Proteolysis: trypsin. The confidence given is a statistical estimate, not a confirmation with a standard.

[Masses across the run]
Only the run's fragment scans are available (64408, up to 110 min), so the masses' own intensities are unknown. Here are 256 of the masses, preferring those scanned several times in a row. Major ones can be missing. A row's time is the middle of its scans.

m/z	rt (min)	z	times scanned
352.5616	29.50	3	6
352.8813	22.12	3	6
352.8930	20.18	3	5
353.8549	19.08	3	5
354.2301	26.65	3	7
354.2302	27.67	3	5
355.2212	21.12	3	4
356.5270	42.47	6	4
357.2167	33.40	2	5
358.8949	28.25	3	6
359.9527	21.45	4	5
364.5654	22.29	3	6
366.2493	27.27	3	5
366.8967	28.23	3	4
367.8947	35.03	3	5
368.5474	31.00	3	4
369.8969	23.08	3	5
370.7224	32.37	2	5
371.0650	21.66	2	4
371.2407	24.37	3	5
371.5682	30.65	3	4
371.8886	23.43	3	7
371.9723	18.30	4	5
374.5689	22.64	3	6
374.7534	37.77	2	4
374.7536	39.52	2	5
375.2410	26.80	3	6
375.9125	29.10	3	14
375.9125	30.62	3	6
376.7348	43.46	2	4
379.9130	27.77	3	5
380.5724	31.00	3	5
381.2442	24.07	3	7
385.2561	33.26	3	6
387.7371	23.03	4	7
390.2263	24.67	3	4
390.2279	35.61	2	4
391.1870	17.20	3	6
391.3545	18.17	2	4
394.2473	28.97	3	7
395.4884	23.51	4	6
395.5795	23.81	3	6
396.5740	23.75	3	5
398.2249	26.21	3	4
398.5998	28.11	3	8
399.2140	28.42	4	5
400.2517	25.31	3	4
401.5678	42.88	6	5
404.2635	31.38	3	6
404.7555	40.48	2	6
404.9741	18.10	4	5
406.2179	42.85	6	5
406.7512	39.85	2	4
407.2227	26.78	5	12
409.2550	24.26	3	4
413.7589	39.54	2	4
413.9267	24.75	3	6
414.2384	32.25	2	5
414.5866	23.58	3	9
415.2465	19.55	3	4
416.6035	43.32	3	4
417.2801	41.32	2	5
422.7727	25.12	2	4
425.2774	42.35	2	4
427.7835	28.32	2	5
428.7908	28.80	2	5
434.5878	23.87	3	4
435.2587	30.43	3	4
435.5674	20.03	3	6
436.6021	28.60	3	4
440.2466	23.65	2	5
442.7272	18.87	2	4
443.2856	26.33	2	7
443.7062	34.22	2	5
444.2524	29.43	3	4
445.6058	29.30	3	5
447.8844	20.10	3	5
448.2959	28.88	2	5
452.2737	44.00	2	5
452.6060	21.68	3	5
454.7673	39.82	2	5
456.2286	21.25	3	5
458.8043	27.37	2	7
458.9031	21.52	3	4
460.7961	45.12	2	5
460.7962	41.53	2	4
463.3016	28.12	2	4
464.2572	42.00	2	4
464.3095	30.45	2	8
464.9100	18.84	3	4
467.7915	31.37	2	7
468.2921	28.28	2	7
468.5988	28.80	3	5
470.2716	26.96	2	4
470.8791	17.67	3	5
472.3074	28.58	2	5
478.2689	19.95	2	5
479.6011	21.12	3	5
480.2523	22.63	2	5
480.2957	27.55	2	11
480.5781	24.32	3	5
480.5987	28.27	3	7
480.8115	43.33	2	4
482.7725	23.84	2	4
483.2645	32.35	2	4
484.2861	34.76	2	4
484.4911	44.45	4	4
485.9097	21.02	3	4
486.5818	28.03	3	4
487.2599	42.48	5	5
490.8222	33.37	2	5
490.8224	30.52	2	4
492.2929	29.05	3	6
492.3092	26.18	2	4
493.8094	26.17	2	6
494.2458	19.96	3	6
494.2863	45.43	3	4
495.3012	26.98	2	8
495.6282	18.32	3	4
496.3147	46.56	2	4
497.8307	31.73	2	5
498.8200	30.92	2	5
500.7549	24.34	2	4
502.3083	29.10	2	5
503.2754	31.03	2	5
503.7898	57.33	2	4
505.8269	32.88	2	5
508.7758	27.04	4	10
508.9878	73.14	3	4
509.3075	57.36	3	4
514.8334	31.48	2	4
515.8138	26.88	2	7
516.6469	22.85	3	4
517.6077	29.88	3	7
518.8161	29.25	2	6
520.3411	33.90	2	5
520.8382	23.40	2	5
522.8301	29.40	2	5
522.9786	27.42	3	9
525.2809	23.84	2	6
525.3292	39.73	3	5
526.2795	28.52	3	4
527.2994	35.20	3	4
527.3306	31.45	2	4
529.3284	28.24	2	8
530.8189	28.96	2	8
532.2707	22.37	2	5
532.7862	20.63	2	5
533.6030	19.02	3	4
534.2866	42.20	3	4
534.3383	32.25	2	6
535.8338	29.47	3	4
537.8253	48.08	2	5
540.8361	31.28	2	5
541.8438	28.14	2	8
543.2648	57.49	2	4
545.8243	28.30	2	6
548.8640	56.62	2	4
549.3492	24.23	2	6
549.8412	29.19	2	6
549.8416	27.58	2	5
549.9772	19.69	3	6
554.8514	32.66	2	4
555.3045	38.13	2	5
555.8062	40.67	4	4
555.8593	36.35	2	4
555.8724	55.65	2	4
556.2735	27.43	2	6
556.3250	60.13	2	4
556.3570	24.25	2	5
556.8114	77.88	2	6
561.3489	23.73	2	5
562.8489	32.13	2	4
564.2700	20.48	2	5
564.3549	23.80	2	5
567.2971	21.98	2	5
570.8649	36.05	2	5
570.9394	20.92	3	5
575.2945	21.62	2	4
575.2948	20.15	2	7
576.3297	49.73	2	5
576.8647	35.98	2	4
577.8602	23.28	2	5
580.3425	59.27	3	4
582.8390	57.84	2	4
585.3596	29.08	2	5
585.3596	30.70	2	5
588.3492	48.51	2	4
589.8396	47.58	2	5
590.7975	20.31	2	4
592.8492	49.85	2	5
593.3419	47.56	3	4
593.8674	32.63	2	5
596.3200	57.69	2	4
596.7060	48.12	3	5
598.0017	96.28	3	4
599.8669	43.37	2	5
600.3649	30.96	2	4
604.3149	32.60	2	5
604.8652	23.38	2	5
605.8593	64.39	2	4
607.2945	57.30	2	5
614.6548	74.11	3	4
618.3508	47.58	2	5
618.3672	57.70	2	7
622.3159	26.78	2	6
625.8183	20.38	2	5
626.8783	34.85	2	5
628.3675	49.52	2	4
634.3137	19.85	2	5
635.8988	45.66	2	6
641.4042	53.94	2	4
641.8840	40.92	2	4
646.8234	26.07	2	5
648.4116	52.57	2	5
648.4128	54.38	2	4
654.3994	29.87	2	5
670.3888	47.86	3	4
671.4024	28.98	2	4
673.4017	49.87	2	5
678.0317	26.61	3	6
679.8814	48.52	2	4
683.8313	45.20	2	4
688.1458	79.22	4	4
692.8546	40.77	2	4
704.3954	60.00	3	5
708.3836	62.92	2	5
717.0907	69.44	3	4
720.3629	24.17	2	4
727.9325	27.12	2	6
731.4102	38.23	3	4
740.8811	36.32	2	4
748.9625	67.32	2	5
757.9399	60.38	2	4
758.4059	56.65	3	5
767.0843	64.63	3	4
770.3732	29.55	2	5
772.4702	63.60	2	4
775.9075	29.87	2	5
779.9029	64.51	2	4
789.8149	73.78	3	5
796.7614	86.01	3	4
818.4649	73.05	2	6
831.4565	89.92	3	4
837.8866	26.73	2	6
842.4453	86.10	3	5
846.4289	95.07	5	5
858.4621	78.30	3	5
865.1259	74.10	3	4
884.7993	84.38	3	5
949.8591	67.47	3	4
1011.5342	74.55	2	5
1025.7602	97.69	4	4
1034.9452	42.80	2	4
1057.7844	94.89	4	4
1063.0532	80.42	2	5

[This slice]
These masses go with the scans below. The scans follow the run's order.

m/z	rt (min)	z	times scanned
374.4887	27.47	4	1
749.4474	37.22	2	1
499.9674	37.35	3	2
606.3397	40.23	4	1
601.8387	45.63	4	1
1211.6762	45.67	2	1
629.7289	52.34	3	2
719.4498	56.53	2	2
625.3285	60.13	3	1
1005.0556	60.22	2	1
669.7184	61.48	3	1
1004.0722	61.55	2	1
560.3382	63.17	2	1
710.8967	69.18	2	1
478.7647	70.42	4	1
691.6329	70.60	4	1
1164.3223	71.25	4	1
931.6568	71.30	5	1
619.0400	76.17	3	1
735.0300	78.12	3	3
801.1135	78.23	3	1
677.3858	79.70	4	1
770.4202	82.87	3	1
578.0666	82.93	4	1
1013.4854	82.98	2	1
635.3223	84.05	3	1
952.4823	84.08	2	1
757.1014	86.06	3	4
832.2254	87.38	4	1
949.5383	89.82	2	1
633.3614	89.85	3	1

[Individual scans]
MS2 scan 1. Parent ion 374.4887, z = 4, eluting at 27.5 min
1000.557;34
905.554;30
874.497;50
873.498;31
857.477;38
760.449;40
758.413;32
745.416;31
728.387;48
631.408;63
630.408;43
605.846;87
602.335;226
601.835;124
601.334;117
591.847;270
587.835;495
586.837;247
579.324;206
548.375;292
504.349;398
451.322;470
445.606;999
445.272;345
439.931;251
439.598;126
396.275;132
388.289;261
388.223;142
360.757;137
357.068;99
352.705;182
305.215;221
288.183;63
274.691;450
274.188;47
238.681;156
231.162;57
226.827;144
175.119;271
Best match: (tmtpro)-RNEAIK(tmtpro)R
Posterior probability: 90%
Peak identities: y1 +R 175.119; y3^2 +IK(tmtpro) 360.757; y4^2 +A 396.275; b1^2 +(tmtpro)-R 231.162; b2^2 +N 288.183; b3^2 +E 352.705; b4^2 +A 388.223; b4-17 758.413; intact tag 305.215

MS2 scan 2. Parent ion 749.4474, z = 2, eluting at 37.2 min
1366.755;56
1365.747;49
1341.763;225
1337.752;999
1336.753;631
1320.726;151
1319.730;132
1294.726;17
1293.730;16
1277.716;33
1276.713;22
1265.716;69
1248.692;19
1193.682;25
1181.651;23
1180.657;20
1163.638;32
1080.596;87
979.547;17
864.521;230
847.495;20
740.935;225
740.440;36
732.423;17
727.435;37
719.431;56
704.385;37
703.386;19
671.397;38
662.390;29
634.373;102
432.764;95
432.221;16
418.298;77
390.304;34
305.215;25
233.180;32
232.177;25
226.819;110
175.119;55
Best match: (tmtpro)-ITDK(tmtpro)QER
Posterior probability: 99%
Peak identities: y1 +R 175.119; y3 +QE 432.221; y4 +K(tmtpro) 864.521; y4^2 432.764; y5 +D 979.547; y6 +T 1080.596; b1 +(tmtpro)-I 418.298; b3 +TD 634.373; b6^2 +K(tmtpro)QE 662.390; y4-17 847.495; a1 390.304; parent-18^2 740.440; parent-17^2 740.935; intact tag 305.215

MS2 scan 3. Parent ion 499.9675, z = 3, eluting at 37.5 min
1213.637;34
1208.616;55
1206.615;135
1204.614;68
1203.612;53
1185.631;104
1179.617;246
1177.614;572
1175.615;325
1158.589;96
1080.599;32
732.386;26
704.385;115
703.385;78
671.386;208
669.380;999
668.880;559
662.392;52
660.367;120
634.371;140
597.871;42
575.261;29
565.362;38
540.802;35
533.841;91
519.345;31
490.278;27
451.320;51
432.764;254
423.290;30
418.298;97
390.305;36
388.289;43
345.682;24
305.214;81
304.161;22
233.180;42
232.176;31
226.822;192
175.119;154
Same neutral mass as scan 2, at another charge and at about the same time. Shared peaks include scan 2's b1, b3, b6^2, y1, y4^2 and y6.
Best match: (tmtpro)-ITDK(tmtpro)QER
Posterior probability: 99%
Peak identities: y1 +R 175.119; y2 +E 304.161; y4^2 +K(tmtpro)Q 432.764; y5^2 +D 490.278; y6 +T 1080.599; y6^2 540.802; b1 +(tmtpro)-I 418.298; b2 +T 519.345; b3 +D 634.371; b4^2 +K(tmtpro) 533.841; b5^2 +Q 597.871; b6^2 +E 662.392; a1 390.305; intact tag 305.214

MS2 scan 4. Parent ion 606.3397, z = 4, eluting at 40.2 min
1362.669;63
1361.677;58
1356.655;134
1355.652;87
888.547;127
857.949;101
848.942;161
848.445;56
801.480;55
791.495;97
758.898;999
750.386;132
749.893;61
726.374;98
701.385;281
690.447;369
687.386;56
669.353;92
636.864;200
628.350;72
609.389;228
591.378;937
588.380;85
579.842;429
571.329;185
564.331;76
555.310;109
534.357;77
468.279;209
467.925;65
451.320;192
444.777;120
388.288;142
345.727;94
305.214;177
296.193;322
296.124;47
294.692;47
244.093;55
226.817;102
Best match: (tmtpro)-YSNGK(tmtpro)NEDPTVGTK(tmtpro)
Posterior probability: 99%
Peak identities: y1 +K(tmtpro) 451.320; y3 +GT 609.389; b1 +(tmtpro)-Y 468.279; b2 +S 555.310; b3 +N 669.353; b4 +G 726.374; b5^2 +K(tmtpro) 579.842; b6^2 +N 636.864; b7^2 +E 701.385; b8^2 +D 758.898; b10^2 +PT 857.949; y2-18 534.357; y3-18 591.378; y3-18^2 296.193; y4-18 690.447; y4-18^2 345.727; y5-18 791.495; y6-18 888.547; y6-18^2 444.777; b5-17^2 571.329; b6-17^2 628.350; b8-18^2 749.893; b8-17^2 750.386; b10-18^2 848.942; int NE 244.093; intact tag 305.214

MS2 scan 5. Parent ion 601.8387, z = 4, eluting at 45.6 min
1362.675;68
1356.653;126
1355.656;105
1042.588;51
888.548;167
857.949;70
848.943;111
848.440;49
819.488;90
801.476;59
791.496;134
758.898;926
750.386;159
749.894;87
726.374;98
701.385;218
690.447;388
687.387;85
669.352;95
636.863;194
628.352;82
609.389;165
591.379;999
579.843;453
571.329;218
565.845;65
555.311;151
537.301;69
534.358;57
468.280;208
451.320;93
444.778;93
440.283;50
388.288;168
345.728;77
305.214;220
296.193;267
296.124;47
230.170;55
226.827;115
Relative to scan 4, this peptide measures about 18.00 Da lighter. Recurring here: scan 4's b3, b4, b5^2, b6^2, b7^2, b8^2, b10^2 and y1. Moved by the same mass: scan 4's y3 to 591.379.
Best match: (tmtpro)-YSNGK(tmtpro)NEDPTVGT(-h2o)K(tmtpro)
Posterior probability: 90%
Peak identities: y1 +K(tmtpro) 451.320; y2 +T(-h2o) 534.358; y3 +G 591.379; y3^2 296.193; y4 +V 690.447; y4^2 345.728; y5 +T 791.496; y6 +P 888.548; y6^2 444.778; b1 +(tmtpro)-Y 468.280; b2 +S 555.311; b3 +N 669.352; b4 +G 726.374; b5^2 +K(tmtpro) 579.843; b6^2 +N 636.863; b7^2 +E 701.385; b8^2 +D 758.898; b10^2 +PT 857.949; b2-18 537.301; b5-17^2 571.329; b6-17^2 628.352; b8-18^2 749.894; b8-17^2 750.386; b10-18^2 848.943; a1 440.283; intact tag 305.214

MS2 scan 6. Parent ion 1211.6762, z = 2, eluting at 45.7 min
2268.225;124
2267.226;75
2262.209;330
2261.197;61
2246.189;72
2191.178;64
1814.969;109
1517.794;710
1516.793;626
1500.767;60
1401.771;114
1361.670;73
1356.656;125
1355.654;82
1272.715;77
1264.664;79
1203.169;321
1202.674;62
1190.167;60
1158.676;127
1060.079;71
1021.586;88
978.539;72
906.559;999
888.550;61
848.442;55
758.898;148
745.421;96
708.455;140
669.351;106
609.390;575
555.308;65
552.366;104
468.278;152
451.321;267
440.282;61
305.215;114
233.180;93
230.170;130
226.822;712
Same neutral mass as scan 4, in a different charge state, but 5 min later. Recurring here: scan 4's b1, b2, b3, b8^2, y1 and y3.
Best match: (tmtpro)-YSNGK(tmtpro)NEDPTVGTK(tmtpro)
Posterior probability: 99%
Peak identities: y1 +K(tmtpro) 451.321; y2 +T 552.366; y3 +G 609.390; y4 +V 708.455; y6 +PT 906.559; y7 +D 1021.586; y9 +NE 1264.664; b1 +(tmtpro)-Y 468.278; b2 +S 555.308; b3 +N 669.351; b5 +GK(tmtpro) 1158.676; b6 +N 1272.715; b7 +E 1401.771; b8 +D 1516.793; b8^2 758.898; y6-18 888.550; a1 440.282; parent-18^2 1202.674; parent-17^2 1203.169; intact tag 305.215; b8+i 1517.794

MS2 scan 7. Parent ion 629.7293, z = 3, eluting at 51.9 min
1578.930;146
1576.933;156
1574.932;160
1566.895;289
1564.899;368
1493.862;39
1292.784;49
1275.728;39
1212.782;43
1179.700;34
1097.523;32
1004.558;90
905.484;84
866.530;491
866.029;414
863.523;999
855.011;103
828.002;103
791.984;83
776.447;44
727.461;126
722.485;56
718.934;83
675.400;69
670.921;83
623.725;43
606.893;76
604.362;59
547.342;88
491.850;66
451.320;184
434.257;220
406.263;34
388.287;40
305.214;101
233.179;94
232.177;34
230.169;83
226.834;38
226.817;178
Best match: (tmtpro)-ELGATEVK(tmtpro)K(tmtpro)
Posterior probability: 99%
Peak identities: y1 +K(tmtpro) 451.320; y3^2 +VK(tmtpro) 491.850; y5 +TE 1212.782; y5^2 606.893; y7^2 +GA 670.921; y8^2 +L 727.461; b1 +(tmtpro)-E 434.257; b2 +L 547.342; b3 +G 604.362; b4 +A 675.400; b5 +T 776.447; b6 +E 905.484; b7 +V 1004.558; b8^2 +K(tmtpro) 718.934; a1 406.263; parent-18^3 623.725; intact tag 305.214

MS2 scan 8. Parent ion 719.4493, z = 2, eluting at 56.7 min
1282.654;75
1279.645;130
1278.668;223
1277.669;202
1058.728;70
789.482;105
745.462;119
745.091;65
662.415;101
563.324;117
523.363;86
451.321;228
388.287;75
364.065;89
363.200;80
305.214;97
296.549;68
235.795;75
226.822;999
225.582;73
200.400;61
Best match: none found

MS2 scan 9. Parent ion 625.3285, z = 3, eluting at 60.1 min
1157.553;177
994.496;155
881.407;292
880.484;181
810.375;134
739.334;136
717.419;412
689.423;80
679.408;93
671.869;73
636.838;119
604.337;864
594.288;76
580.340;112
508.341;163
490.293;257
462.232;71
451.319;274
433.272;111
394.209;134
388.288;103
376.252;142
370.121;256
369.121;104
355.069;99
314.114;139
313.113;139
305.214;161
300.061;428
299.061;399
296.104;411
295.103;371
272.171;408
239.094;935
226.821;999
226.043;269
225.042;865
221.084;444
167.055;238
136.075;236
Best match: (tmtpro)-ANNIYLAANYGETR
Posterior probability: 99%
Peak identities: y4 462.232; y6 +NY 739.334; y7 +A 810.375; y8 +A 881.407; y9 +L 994.496; y10 +Y 1157.553; b1 +(tmtpro)-A 376.252; b2 +N 490.293; b3 +N 604.337; b4 +I 717.419; b5 +Y 880.484; a4 689.423; imm(Y) 136.075; intact tag 305.214

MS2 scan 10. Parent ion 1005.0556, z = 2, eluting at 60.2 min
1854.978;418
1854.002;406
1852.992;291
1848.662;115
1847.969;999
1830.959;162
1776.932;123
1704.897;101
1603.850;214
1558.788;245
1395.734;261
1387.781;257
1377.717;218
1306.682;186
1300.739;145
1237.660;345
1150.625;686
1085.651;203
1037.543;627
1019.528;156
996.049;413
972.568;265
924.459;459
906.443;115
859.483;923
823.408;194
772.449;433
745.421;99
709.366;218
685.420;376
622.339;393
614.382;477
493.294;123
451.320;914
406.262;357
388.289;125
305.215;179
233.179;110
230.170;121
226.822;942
Best match: (tmtpro)-TSESGGTLISSAYK(tmtpro)
Posterior probability: 99%
Peak identities: y1 +K(tmtpro) 451.320; y2 +Y 614.382; y3 +A 685.420; y4 +S 772.449; y5 +S 859.483; y6 +I 972.568; y7 +L 1085.651; y10 +GGT 1300.739; y11 +S 1387.781; y13 +SE 1603.850; b1 +(tmtpro)-T 406.262; b2 +S 493.294; b3 +E 622.339; b4 +S 709.366; b6 +GG 823.408; b7 +T 924.459; b8 +L 1037.543; b9 +I 1150.625; b10 +S 1237.660; b12 +SA 1395.734; b13 +Y 1558.788; b7-18 906.443; b8-18 1019.528; b11-18 1306.682; b12-18 1377.717; parent-18^2 996.049; intact tag 305.215

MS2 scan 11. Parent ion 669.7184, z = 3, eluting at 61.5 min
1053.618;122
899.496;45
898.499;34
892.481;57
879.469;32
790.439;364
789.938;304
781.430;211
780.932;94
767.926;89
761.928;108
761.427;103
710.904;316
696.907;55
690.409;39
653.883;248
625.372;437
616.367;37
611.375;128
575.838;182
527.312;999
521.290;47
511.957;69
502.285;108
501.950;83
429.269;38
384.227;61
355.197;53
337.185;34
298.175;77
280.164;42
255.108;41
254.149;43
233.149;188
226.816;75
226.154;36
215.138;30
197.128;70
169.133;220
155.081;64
Best match: (tmtpro)-K(tmtpro)GSGDPVGNTGPVTI
Posterior probability: 99%
Peak identities: y2 +TI 233.149; y4 +PV 429.269; b5 1053.618; b5^2 527.312; b6^2 +P 575.838; b7^2 +V 625.372; b8^2 +G 653.883; b9^2 +N 710.904; b10^2 +T 761.427; b11^2 +G 789.938; y2-18 215.138; b7-18^2 616.367; b11-18^2 780.932; b11-17^2 781.430; int GP 155.081; int PV-28 169.133; int PV 197.128; int PVG 254.149; int PVT-18 280.164; int PVT 298.175; int TGPV 355.197; b10^2+i 761.928; b11^2+i 790.439

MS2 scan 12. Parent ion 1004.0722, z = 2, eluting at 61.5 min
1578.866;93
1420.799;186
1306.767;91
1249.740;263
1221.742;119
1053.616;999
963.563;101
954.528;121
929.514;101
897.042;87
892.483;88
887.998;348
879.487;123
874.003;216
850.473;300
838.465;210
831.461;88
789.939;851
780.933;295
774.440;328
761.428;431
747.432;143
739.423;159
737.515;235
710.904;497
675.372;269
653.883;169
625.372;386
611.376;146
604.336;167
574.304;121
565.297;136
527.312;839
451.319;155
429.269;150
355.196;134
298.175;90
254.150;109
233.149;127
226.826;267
Same neutral mass as scan 11, in a different charge state and at about the same time. Shared peaks include scan 11's b5, b7^2, b8^2, b9^2, b10^2, b11^2, y2 and y4.
Best match: (tmtpro)-K(tmtpro)GSGDPVGNTGPVTI
Posterior probability: 99%
Peak identities: y2 +TI 233.149; y4 +PV 429.269; y10 954.528; b1 +(tmtpro)-K(tmtpro) 737.515; b5 1053.616; b7 +PV 1249.740; b7^2 625.372; b8 +G 1306.767; b8^2 653.883; b9 +N 1420.799; b9^2 710.904; b10^2 +T 761.428; b11 +G 1578.866; b11^2 789.939; b12^2 +P 838.465; b13^2 +V 887.998; b11-18^2 780.933; b13-17^2 879.487; b14-18^2 929.514; a7 1221.742; int PVG 254.150; int PVT 298.175; int TGPV 355.196

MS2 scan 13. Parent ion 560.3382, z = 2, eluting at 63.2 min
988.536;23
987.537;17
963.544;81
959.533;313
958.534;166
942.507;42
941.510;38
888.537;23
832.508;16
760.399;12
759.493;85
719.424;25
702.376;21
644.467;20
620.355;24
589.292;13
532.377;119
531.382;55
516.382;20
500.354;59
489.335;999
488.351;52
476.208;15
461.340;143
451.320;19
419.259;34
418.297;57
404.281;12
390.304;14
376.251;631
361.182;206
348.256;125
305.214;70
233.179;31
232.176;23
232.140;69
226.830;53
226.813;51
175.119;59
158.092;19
Best match: (tmtpro)-LLLDEGR
Posterior probability: 50%
Other contenders: (tmtpro)-LIIDEGR (50%)
Peak identities (top candidate): y1 +R 175.119; y2 +G 232.140; y3 +E 361.182; y4 +D 476.208; y5 +L 589.292; y6 +L 702.376; b1 +(tmtpro)-L 418.297; b2 +L 531.382; b3 +L 644.467; b4 +D 759.493; b5 +E 888.537; y1-17 158.092; a1 390.304; intact tag 305.214

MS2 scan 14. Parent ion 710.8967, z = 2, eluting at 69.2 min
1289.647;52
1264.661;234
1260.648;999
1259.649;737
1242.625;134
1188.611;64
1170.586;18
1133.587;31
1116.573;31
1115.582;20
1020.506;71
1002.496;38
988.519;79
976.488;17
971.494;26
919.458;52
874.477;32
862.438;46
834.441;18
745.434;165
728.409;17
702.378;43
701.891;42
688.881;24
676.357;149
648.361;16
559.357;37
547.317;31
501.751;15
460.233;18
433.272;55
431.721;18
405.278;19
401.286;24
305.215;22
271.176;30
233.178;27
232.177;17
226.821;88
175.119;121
Best match: (tmtpro)-QNEWGTLLR
Posterior probability: 99%
Peak identities: y1 +R 175.119; y3 +LL 401.286; y5 +GT 559.357; y6 +W 745.434; y7 +E 874.477; y8 +N 988.519; b1 +(tmtpro)-Q 433.272; b2 +N 547.317; b3 +E 676.357; b4 +W 862.438; b5 +G 919.458; b6 +T 1020.506; b7 +L 1133.587; y2-17 271.176; y6-17 728.409; y8-17 971.494; b6-18 1002.496; b7-18 1115.582; b7-17 1116.573; a1 405.278; a3 648.361; a4 834.441; parent-18^2 701.891; parent-17^2 702.378; intact tag 305.215

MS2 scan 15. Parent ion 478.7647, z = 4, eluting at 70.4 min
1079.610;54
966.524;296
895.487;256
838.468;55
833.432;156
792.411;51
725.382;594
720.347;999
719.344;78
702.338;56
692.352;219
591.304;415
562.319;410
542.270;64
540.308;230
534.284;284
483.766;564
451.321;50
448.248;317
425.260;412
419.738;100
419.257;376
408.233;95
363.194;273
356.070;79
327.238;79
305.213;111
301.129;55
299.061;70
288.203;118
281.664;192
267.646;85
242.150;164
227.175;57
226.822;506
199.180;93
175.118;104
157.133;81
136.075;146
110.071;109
Best match: (tmtpro)-NDGEILAGIYHHLR
Posterior probability: 99%
Peak identities: y1 +R 175.118; y2 +L 288.203; y3 +H 425.260; y4 +H 562.319; y4^2 281.664; y5 +Y 725.382; y5^2 363.194; y6 +I 838.468; y6^2 419.738; y7 +G 895.487; y7^2 448.248; y8 +A 966.524; y8^2 483.766; y9 +L 1079.610; y9^2 540.308; b1 +(tmtpro)-N 419.257; b2 +D 534.284; b3 +G 591.304; b4 +E 720.347; b5 +I 833.432; y3-17 408.233; b4-18 702.338; a4 692.352; int IL-28 199.180; int IL 227.175; int LAG 242.150; int YH 301.129; imm(H) 110.071; imm(Y) 136.075; intact tag 305.213

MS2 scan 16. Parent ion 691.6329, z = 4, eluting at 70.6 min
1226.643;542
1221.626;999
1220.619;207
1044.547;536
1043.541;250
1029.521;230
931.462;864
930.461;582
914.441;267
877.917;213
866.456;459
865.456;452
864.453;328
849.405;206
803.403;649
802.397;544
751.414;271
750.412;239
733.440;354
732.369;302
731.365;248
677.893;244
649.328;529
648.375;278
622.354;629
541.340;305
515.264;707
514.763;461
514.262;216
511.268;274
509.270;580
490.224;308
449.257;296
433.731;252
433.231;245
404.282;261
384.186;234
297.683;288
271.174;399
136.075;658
Best match: no peptide assigned
Some peaks fit a peptide that may have been co-isolated: (tmtpro)-M(ox)GLQNYLQAQIREEG/3 at m/z 690.69, with y4 490.224; b2 509.270; b3 622.354; y6 731.365; b4 750.412; b5 864.453; y8 930.461; y9 1043.541

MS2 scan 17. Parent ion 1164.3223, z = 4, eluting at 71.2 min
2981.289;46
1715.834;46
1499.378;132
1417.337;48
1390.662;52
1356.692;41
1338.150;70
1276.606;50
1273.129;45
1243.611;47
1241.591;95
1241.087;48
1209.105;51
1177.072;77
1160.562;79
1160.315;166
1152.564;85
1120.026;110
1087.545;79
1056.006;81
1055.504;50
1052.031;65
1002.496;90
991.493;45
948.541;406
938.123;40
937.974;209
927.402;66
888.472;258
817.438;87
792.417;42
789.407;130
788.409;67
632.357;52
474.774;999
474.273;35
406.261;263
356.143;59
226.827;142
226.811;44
Best match: (tmtpro)-TPEGQAPEEIIMDQHEEIEAVEPEASAEQVDPRDEK(tmtpro)
Posterior probability: 90%
Peak identities: y5 948.541; y5^2 474.774; y11^2 789.407; y14^2 +PEA 937.974; y15^2 +E 1002.496; y16^2 +V 1052.031; y17^2 +A 1087.545; y20^2 +EIE 1273.129; b1 +(tmtpro)-T 406.261; b3 +PE 632.357; b5 +GQ 817.438; b6 +A 888.472; b9 +PEE 1243.611; b10 +I 1356.692; b13 +IMD 1715.834; b16^2 +QHE 1055.504; b17^2 +E 1120.026; b19^2 +IE 1241.087; b20^2 +A 1276.606; b22^2 +VE 1390.662; int PEE 356.143; b16^2+i 1056.006; b19^2+i 1241.591

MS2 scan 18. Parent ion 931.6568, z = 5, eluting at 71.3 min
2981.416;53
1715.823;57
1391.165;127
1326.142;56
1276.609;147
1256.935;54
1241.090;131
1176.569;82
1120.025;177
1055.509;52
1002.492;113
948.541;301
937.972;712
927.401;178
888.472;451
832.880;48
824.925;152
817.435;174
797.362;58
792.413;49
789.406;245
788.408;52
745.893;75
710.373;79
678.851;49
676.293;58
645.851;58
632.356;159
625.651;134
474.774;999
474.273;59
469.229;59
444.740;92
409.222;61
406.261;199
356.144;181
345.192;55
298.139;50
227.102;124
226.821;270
Same neutral mass as scan 17, in a different charge state and at about the same time. Recurring here: scan 17's b17^2, b19^2, b20^2, y5, y5^2, y11^2, y14^2 and y15^2.
Best match: (tmtpro)-TPEGQAPEEIIMDQHEEIEAVEPEASAEQVDPRDEK(tmtpro)
Posterior probability: 99%
Peak identities: y5 948.541; y5^2 474.774; y8^2 +QVD 645.851; y9^2 +E 710.373; y10^2 +A 745.893; y11^2 +S 789.406; y12^2 +A 824.925; y14^2 +PE 937.972; y14^3 625.651; y15^2 +E 1002.492; b1 +(tmtpro)-T 406.261; b3 +PE 632.356; b5 +GQ 817.435; b6 +A 888.472; b16^2 1055.509; b17^2 +E 1120.025; b18^2 +I 1176.569; b19^2 +E 1241.090; b20^2 +A 1276.609; b21^2 +V 1326.142; int PE 227.102; int APE 298.139; int PEE 356.144; int PEEI 469.229

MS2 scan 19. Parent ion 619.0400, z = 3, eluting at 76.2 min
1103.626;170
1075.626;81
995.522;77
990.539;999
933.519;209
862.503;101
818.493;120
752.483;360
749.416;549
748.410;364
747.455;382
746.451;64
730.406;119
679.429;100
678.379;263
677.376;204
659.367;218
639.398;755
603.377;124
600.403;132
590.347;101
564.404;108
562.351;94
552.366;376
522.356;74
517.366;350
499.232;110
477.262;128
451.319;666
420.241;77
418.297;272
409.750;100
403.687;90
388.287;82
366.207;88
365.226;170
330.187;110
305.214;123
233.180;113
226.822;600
Best match: (tmtpro)-LVTEADGIISTK(tmtpro)
Posterior probability: 99%
Peak identities: y1 +K(tmtpro) 451.319; y2 +T 552.366; y3 +S 639.398; y4 +I 752.483; b1 +(tmtpro)-L 418.297; b2 +V 517.366; b4 +TE 747.455; b5 +A 818.493; b6 +D 933.519; b7 +G 990.539; b8 +I 1103.626; b3-18 600.403; a8 1075.626; intact tag 305.214

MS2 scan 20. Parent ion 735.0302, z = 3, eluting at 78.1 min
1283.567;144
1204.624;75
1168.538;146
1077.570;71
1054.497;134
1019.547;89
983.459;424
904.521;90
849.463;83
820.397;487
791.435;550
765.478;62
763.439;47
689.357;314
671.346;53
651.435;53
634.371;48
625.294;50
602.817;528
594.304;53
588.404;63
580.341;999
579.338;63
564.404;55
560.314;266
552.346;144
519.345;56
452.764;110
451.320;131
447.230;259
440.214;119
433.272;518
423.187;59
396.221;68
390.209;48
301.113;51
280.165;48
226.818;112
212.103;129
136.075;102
Best match: (tmtpro)-QFPNIDNAYM(ox)ELGTNR
Posterior probability: 99%
Peak identities: y3 +TNR 390.209; y4 +G 447.230; y5 +L 560.314; y6 +E 689.357; b1 +(tmtpro)-Q 433.272; b2 +F 580.341; b4 +PN 791.435; b5 +I 904.521; b6 +D 1019.547; b8 +NA 1204.624; y6-18 671.346; a2 552.346; a4 763.439; int PN 212.103; int DNA 301.113; int PNID 440.214; int PNIDNA 625.294; imm(Y) 136.075

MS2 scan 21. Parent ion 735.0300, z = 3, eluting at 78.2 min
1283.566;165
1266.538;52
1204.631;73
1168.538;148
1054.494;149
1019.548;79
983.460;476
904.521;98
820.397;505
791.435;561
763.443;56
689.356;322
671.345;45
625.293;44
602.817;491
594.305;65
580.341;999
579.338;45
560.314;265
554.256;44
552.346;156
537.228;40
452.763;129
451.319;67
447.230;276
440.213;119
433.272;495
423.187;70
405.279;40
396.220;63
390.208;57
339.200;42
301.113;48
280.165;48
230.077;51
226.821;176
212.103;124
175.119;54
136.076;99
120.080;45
The same precursor as scan 20 and at about the same time. The peaks in common include scan 20's b4, b5, b6, b8, y3, y4, y5 and y6.
Best match: (tmtpro)-QFPNIDNAYM(ox)ELGTNR
Posterior probability: 99%
Peak identities: y1 +R 175.119; y3 +TN 390.208; y4 +G 447.230; y5 +L 560.314; y6 +E 689.356; b1 +(tmtpro)-Q 433.272; b2 +F 580.341; b4 +PN 791.435; b5 +I 904.521; b6 +D 1019.548; b8 +NA 1204.631; y6-18 671.345; a1 405.279; a2 552.346; a4 763.443; int PN 212.103; int DN 230.077; int DNA 301.113; int PNID 440.213; int PNIDN 554.256; int PNIDNA 625.293; imm(F) 120.080; imm(Y) 136.076

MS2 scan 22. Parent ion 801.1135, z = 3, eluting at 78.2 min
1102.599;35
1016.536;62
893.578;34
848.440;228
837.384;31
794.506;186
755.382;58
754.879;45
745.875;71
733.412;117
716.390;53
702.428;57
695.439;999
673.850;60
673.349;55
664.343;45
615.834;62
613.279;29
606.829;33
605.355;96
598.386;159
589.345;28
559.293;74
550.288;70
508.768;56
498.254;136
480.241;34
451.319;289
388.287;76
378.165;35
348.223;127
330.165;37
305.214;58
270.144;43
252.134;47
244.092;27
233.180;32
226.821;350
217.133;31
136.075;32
Best match: DQGK(tmtpro)DPATLDYVVPFK(tmtpro)
Posterior probability: 99%
Peak identities: y1 +K(tmtpro) 451.319; y2 +F 598.386; y3 +P 695.439; y3^2 348.223; y4 +V 794.506; y5 +V 893.578; b2 +DQ 244.092; b4 +GK(tmtpro) 733.412; b5 +D 848.440; b7 +PA 1016.536; b7^2 508.768; b8^2 +T 559.293; b9^2 +L 615.834; b10^2 +D 673.349; b11^2 +Y 754.879; b4-17 716.390; b8-18^2 550.288; b9-18^2 606.829; b10-18^2 664.343; b11-18^2 745.875; int PAT-18 252.134; int PAT 270.144; int TLD 330.165; int DYV 378.165; int PATLD 498.254; int GK(tmtpro)D 605.355; imm(Y) 136.075; intact tag 305.214; b10^2+i 673.850; b11^2+i 755.382

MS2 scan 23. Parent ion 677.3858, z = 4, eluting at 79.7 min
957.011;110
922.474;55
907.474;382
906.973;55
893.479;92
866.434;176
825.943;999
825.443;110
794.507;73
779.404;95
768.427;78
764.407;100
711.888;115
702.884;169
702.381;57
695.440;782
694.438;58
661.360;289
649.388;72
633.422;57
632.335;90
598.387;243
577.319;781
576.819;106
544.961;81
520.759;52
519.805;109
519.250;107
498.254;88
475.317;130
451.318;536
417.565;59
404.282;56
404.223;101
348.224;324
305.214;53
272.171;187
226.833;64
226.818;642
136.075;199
Compared with scan 22, this peptide measures about 305.20 Da heavier. Shared peaks include scan 22's y1, y2, y3, y3^2 and y4. Moved by the same mass, divided by the ion's charge: scan 22's b7^2 to 661.360, b8^2 to 711.888, b9^2 to 768.427, b10^2 to 825.943, b11^2 to 907.474.
Best match: (tmtpro)-DQ(deam)GK(tmtpro)DPATLDYVVPFK(tmtpro)
Posterior probability: 95%
Peak identities: y1 +K(tmtpro) 451.318; y2 +F 598.387; y3 +P 695.440; y3^2 348.224; y4 +V 794.507; b4^2 519.805; b5^2 +D 577.319; b7^2 +PA 661.360; b8^2 +T 711.888; b9^2 +L 768.427; b10^2 +D 825.943; b11^2 +Y 907.474; b12^2 +V 957.011; b8-18^2 702.884; int PATLD 498.254; imm(Y) 136.075; intact tag 305.214

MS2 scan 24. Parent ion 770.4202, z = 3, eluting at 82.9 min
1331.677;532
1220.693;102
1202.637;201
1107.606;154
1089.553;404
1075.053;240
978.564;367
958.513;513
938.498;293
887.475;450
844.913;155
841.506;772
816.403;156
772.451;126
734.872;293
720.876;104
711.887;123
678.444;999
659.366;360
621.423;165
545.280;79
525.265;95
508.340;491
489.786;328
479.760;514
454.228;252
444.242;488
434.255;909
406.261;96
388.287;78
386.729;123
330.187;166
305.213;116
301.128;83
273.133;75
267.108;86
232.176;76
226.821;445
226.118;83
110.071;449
Best match: (tmtpro)-EPQLDAMLEHYGIK(tmtpro)G
Posterior probability: 99%
Peak identities: y2 +K(tmtpro)G 508.340; y3 +I 621.423; y4 +G 678.444; y5 +Y 841.506; y6 +H 978.564; y6^2 489.786; y7 +E 1107.606; y8 +L 1220.693; y10^2 +AM 711.887; y14^2 938.498; b1 +(tmtpro)-E 434.255; b3 +PQ 659.366; b4 +L 772.451; b5 +D 887.475; b6 +A 958.513; b7 +M 1089.553; b8 +L 1202.637; b9 +E 1331.677; b10^2 +H 734.872; b11^2 +Y 816.403; b12^2 +G 844.913; a1 406.261; int PQ 226.118; int EH 267.108; int HY-28 273.133; int HY 301.128; int PQLD 454.228; int PQLDA 525.265; imm(H) 110.071; intact tag 305.213

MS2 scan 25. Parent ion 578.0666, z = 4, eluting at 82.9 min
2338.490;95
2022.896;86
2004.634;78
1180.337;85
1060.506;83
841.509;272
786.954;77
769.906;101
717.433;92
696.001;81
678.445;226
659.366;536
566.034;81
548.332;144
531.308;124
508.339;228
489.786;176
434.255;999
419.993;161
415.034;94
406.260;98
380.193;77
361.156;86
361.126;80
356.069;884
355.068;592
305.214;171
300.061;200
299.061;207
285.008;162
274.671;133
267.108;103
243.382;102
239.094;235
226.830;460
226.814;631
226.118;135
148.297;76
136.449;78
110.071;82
Same neutral mass as scan 24, in a different charge state and at about the same time. The peaks in common include that scan's b1, b3, y2, y4, y5 and y6^2.
Best match: (tmtpro)-EPQLDAMLEHYGIK(tmtpro)G
Posterior probability: 99%
Peak identities: y2 +K(tmtpro)G 508.339; y4 +GI 678.445; y5 +Y 841.509; y6^2 +H 489.786; b1 +(tmtpro)-E 434.255; b2 +P 531.308; b3 +Q 659.366; a1 406.260; int LEH 380.193; imm(H) 110.071; intact tag 305.214

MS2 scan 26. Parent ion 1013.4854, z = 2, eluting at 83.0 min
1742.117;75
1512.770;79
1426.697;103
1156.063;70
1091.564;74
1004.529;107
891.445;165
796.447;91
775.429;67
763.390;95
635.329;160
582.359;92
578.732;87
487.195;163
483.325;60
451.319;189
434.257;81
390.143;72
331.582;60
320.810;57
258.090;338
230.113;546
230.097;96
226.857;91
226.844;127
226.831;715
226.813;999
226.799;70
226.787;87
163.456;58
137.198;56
Best match: (tmtpro)-GGTDGAQLSFMGLPC(cam)PN
Posterior probability: 99%
Peak identities: y2 +PN 230.113; y3 +C(cam) 390.143; y4 +P 487.195; b4 635.329; b6 +GA 763.390; b7 +Q 891.445; b8 +L 1004.529; b9 +S 1091.564; b12 +FMG 1426.697

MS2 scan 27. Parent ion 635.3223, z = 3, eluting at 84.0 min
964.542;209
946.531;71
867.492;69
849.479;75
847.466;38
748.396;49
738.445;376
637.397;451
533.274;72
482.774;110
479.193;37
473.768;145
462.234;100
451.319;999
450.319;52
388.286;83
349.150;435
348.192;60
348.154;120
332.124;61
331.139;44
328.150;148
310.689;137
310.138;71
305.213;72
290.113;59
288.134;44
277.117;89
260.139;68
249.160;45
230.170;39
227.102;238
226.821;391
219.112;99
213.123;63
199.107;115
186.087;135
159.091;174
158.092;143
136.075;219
Best match: NAYIAFEMPETWK(tmtpro)
Posterior probability: 99%
Peak identities: y1 +K(tmtpro) 451.319; y2 +W 637.397; y3 +T 738.445; y4 +E 867.492; y5 +P 964.542; y5^2 482.774; b2 +NA 186.087; b3 +Y 349.150; b4 +I 462.234; b5 +A 533.274; y2-17^2 310.689; y4-18 849.479; y5-18 946.531; y5-18^2 473.768; b3-18 331.139; b3-17 332.124; a2 158.092; int PE-28 199.107; int AF 219.112; int PE 227.102; int TW-28 260.139; int FE 277.117; int TW 288.134; int PET-18 310.138; int PET 328.150; int AFE 348.154; int AYI 348.192; int AFEM 479.193; imm(Y) 136.075; imm(W) 159.091; intact tag 305.213

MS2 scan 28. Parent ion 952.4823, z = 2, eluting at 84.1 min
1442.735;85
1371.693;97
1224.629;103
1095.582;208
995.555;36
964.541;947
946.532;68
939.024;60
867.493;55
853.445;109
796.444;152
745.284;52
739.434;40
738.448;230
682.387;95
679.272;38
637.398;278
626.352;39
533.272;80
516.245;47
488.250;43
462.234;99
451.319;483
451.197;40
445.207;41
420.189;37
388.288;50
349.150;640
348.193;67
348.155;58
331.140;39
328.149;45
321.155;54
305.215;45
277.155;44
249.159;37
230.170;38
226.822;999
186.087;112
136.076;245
The same neutral mass as scan 27, in a different charge state and at about the same time. The peaks in common include scan 27's b3, b4, b5, y1, y2, y3, y4 and y5.
Best match: NAYIAFEMPETWK(tmtpro)
Posterior probability: 99%
Peak identities: y1 +K(tmtpro) 451.319; y2 +W 637.398; y3 +T 738.448; y4 +E 867.493; y5 +P 964.541; y6 +M 1095.582; y7 +E 1224.629; y8 +F 1371.693; y9 +A 1442.735; b2 +NA 186.087; b3 +Y 349.150; b4 +I 462.234; b5 +A 533.272; y5-18 946.532; b3-18 331.140; b4-17 445.207; b5-17 516.245; a3 321.155; int YI-28 249.159; int YI 277.155; int PET 328.149; int AFE 348.155; int AYI 348.193; imm(Y) 136.076; intact tag 305.215

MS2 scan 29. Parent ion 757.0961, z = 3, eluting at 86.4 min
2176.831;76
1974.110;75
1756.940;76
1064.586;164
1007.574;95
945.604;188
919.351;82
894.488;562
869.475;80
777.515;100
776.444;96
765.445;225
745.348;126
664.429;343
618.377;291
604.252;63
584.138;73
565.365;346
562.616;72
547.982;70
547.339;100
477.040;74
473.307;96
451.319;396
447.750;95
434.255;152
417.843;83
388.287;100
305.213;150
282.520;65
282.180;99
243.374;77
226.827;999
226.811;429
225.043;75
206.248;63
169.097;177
Best match: (tmtpro)-ELAFQ(deam)IGMEPAIVNK(tmtpro)
Posterior probability: 99%
Peak identities: y1 +K(tmtpro) 451.319; y2 +N 565.365; y3 +V 664.429; y4 +I 777.515; y6 +PA 945.604; y6^2 473.307; b1 +(tmtpro)-E 434.255; b2 +L 547.339; b3 +A 618.377; b4 +F 765.445; b5 +Q(deam) 894.488; b6 +I 1007.574; b7 +G 1064.586; int PA 169.097; int PAI 282.180; intact tag 305.213

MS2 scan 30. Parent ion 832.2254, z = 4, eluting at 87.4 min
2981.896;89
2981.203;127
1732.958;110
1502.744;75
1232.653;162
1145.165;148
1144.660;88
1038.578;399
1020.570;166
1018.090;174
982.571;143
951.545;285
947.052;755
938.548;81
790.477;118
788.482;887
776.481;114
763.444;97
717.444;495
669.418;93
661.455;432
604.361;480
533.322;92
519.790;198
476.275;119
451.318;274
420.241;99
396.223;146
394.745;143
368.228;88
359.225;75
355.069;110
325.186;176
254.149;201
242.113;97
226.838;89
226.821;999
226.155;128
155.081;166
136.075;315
Best match: (tmtpro)-DLALAYSPGVAAPCLEIEK(tmtpro)DPLK(tmtpro)
Posterior probability: 99%
Peak identities: y1 +K(tmtpro) 451.318; y3 +PL 661.455; y4 +D 776.481; y6^2 +EK(tmtpro) 669.418; y8^2 +EI 790.477; y11^2 +PCL 947.052; y12^2 +A 982.571; y13^2 +A 1018.090; y16^2 +PGV 1144.660; y16^3 763.444; b1 +(tmtpro)-D 420.241; b2 +L 533.322; b3 +A 604.361; b4 +L 717.444; b5 +A 788.482; b6 +Y 951.545; b7 +S 1038.578; b7-18 1020.570; int PG 155.081; int SPG 242.113; int PGV 254.149; int PGVA 325.186; int PGVAA 396.223; imm(Y) 136.075; y16^2+i 1145.165

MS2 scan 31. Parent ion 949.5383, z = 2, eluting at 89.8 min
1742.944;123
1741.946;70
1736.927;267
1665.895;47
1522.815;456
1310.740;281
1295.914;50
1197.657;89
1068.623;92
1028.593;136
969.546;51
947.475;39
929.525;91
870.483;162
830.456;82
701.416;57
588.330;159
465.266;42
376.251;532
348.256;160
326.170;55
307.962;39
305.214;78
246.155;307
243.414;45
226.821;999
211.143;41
Best match: (tmtpro)-APDIEVVPLIWDAR
Posterior probability: 99%
Peak identities: y2 +AR 246.155; y7 870.483; y8 +V 969.546; y9 +V 1068.623; y10 +E 1197.657; y11 +I 1310.740; y13 +PD 1522.815; b1 +(tmtpro)-A 376.251; b3 +PD 588.330; b4 +I 701.416; b5 +E 830.456; b6 +V 929.525; b7 +V 1028.593; a1 348.256; int PL 211.143; int PDI 326.170; intact tag 305.214

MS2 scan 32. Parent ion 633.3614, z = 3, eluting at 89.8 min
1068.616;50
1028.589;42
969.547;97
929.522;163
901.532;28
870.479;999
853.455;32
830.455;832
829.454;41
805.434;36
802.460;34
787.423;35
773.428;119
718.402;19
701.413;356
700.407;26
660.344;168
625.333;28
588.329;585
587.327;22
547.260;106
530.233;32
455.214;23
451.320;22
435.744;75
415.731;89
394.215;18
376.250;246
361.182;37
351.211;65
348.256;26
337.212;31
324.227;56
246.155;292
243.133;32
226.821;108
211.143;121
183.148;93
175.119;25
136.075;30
Same neutral mass as scan 31, in a different charge state and at about the same time. Shared peaks include scan 31's b4, b5, b6, b7, y2, y7, y8 and y9.
Best match: (tmtpro)-APDIEVVPLIWDAR
Posterior probability: 99%
Peak identities: y1 +R 175.119; y2 +A 246.155; y3 +D 361.182; y4 +W 547.260; y5 +I 660.344; y6 +L 773.428; y7 +P 870.479; y7^2 435.744; y8 +V 969.547; y9 +V 1068.616; b1 +(tmtpro)-A 376.250; b3 +PD 588.329; b4 +I 701.413; b5 +E 830.455; b6 +V 929.522; b7 +V 1028.589; y4-17 530.233; y7-17 853.455; a1 348.256; a5 802.460; a6 901.532; int PL-28 183.148; int PL 211.143; int IE 243.133; int PLI 324.227; int PDIE 455.214; int PLIWD 625.333

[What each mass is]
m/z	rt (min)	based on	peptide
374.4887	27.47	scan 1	(tmtpro)-RNEAIK(tmtpro)R
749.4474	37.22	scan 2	(tmtpro)-ITDK(tmtpro)QER
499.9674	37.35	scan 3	(tmtpro)-ITDK(tmtpro)QER
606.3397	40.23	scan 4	(tmtpro)-YSNGK(tmtpro)NEDPTVGTK(tmtpro)
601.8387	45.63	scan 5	(tmtpro)-YSNGK(tmtpro)NEDPTVGT(-h2o)K(tmtpro)
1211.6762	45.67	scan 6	(tmtpro)-YSNGK(tmtpro)NEDPTVGTK(tmtpro)
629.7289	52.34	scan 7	(tmtpro)-ELGATEVK(tmtpro)K(tmtpro)
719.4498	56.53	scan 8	unknown
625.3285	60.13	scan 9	(tmtpro)-ANNIYLAANYGETR
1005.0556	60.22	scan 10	(tmtpro)-TSESGGTLISSAYK(tmtpro)
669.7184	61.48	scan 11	(tmtpro)-K(tmtpro)GSGDPVGNTGPVTI
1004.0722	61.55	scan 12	(tmtpro)-K(tmtpro)GSGDPVGNTGPVTI
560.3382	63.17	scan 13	(tmtpro)-LLLDEGR (I or L uncertain)
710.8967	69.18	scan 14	(tmtpro)-QNEWGTLLR
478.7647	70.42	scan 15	(tmtpro)-NDGEILAGIYHHLR
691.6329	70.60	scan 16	unknown
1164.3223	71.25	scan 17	(tmtpro)-TPEGQAPEEIIMDQHEEIEAVEPEASAEQVDPRDEK(tmtpro)
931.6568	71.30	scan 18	(tmtpro)-TPEGQAPEEIIMDQHEEIEAVEPEASAEQVDPRDEK(tmtpro)
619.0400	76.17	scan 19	(tmtpro)-LVTEADGIISTK(tmtpro)
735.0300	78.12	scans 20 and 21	(tmtpro)-QFPNIDNAYM(ox)ELGTNR
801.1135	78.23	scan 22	DQGK(tmtpro)DPATLDYVVPFK(tmtpro)
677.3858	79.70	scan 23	(tmtpro)-DQ(deam)GK(tmtpro)DPATLDYVVPFK(tmtpro)
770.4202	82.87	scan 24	(tmtpro)-EPQLDAMLEHYGIK(tmtpro)G
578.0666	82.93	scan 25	(tmtpro)-EPQLDAMLEHYGIK(tmtpro)G
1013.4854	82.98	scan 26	(tmtpro)-GGTDGAQLSFMGLPC(cam)PN
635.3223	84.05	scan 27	NAYIAFEMPETWK(tmtpro)
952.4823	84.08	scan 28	NAYIAFEMPETWK(tmtpro)
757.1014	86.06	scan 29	(tmtpro)-ELAFQ(deam)IGMEPAIVNK(tmtpro)
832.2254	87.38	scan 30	(tmtpro)-DLALAYSPGVAAPCLEIEK(tmtpro)DPLK(tmtpro)
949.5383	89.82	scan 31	(tmtpro)-APDIEVVPLIWDAR
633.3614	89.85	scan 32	(tmtpro)-APDIEVVPLIWDAR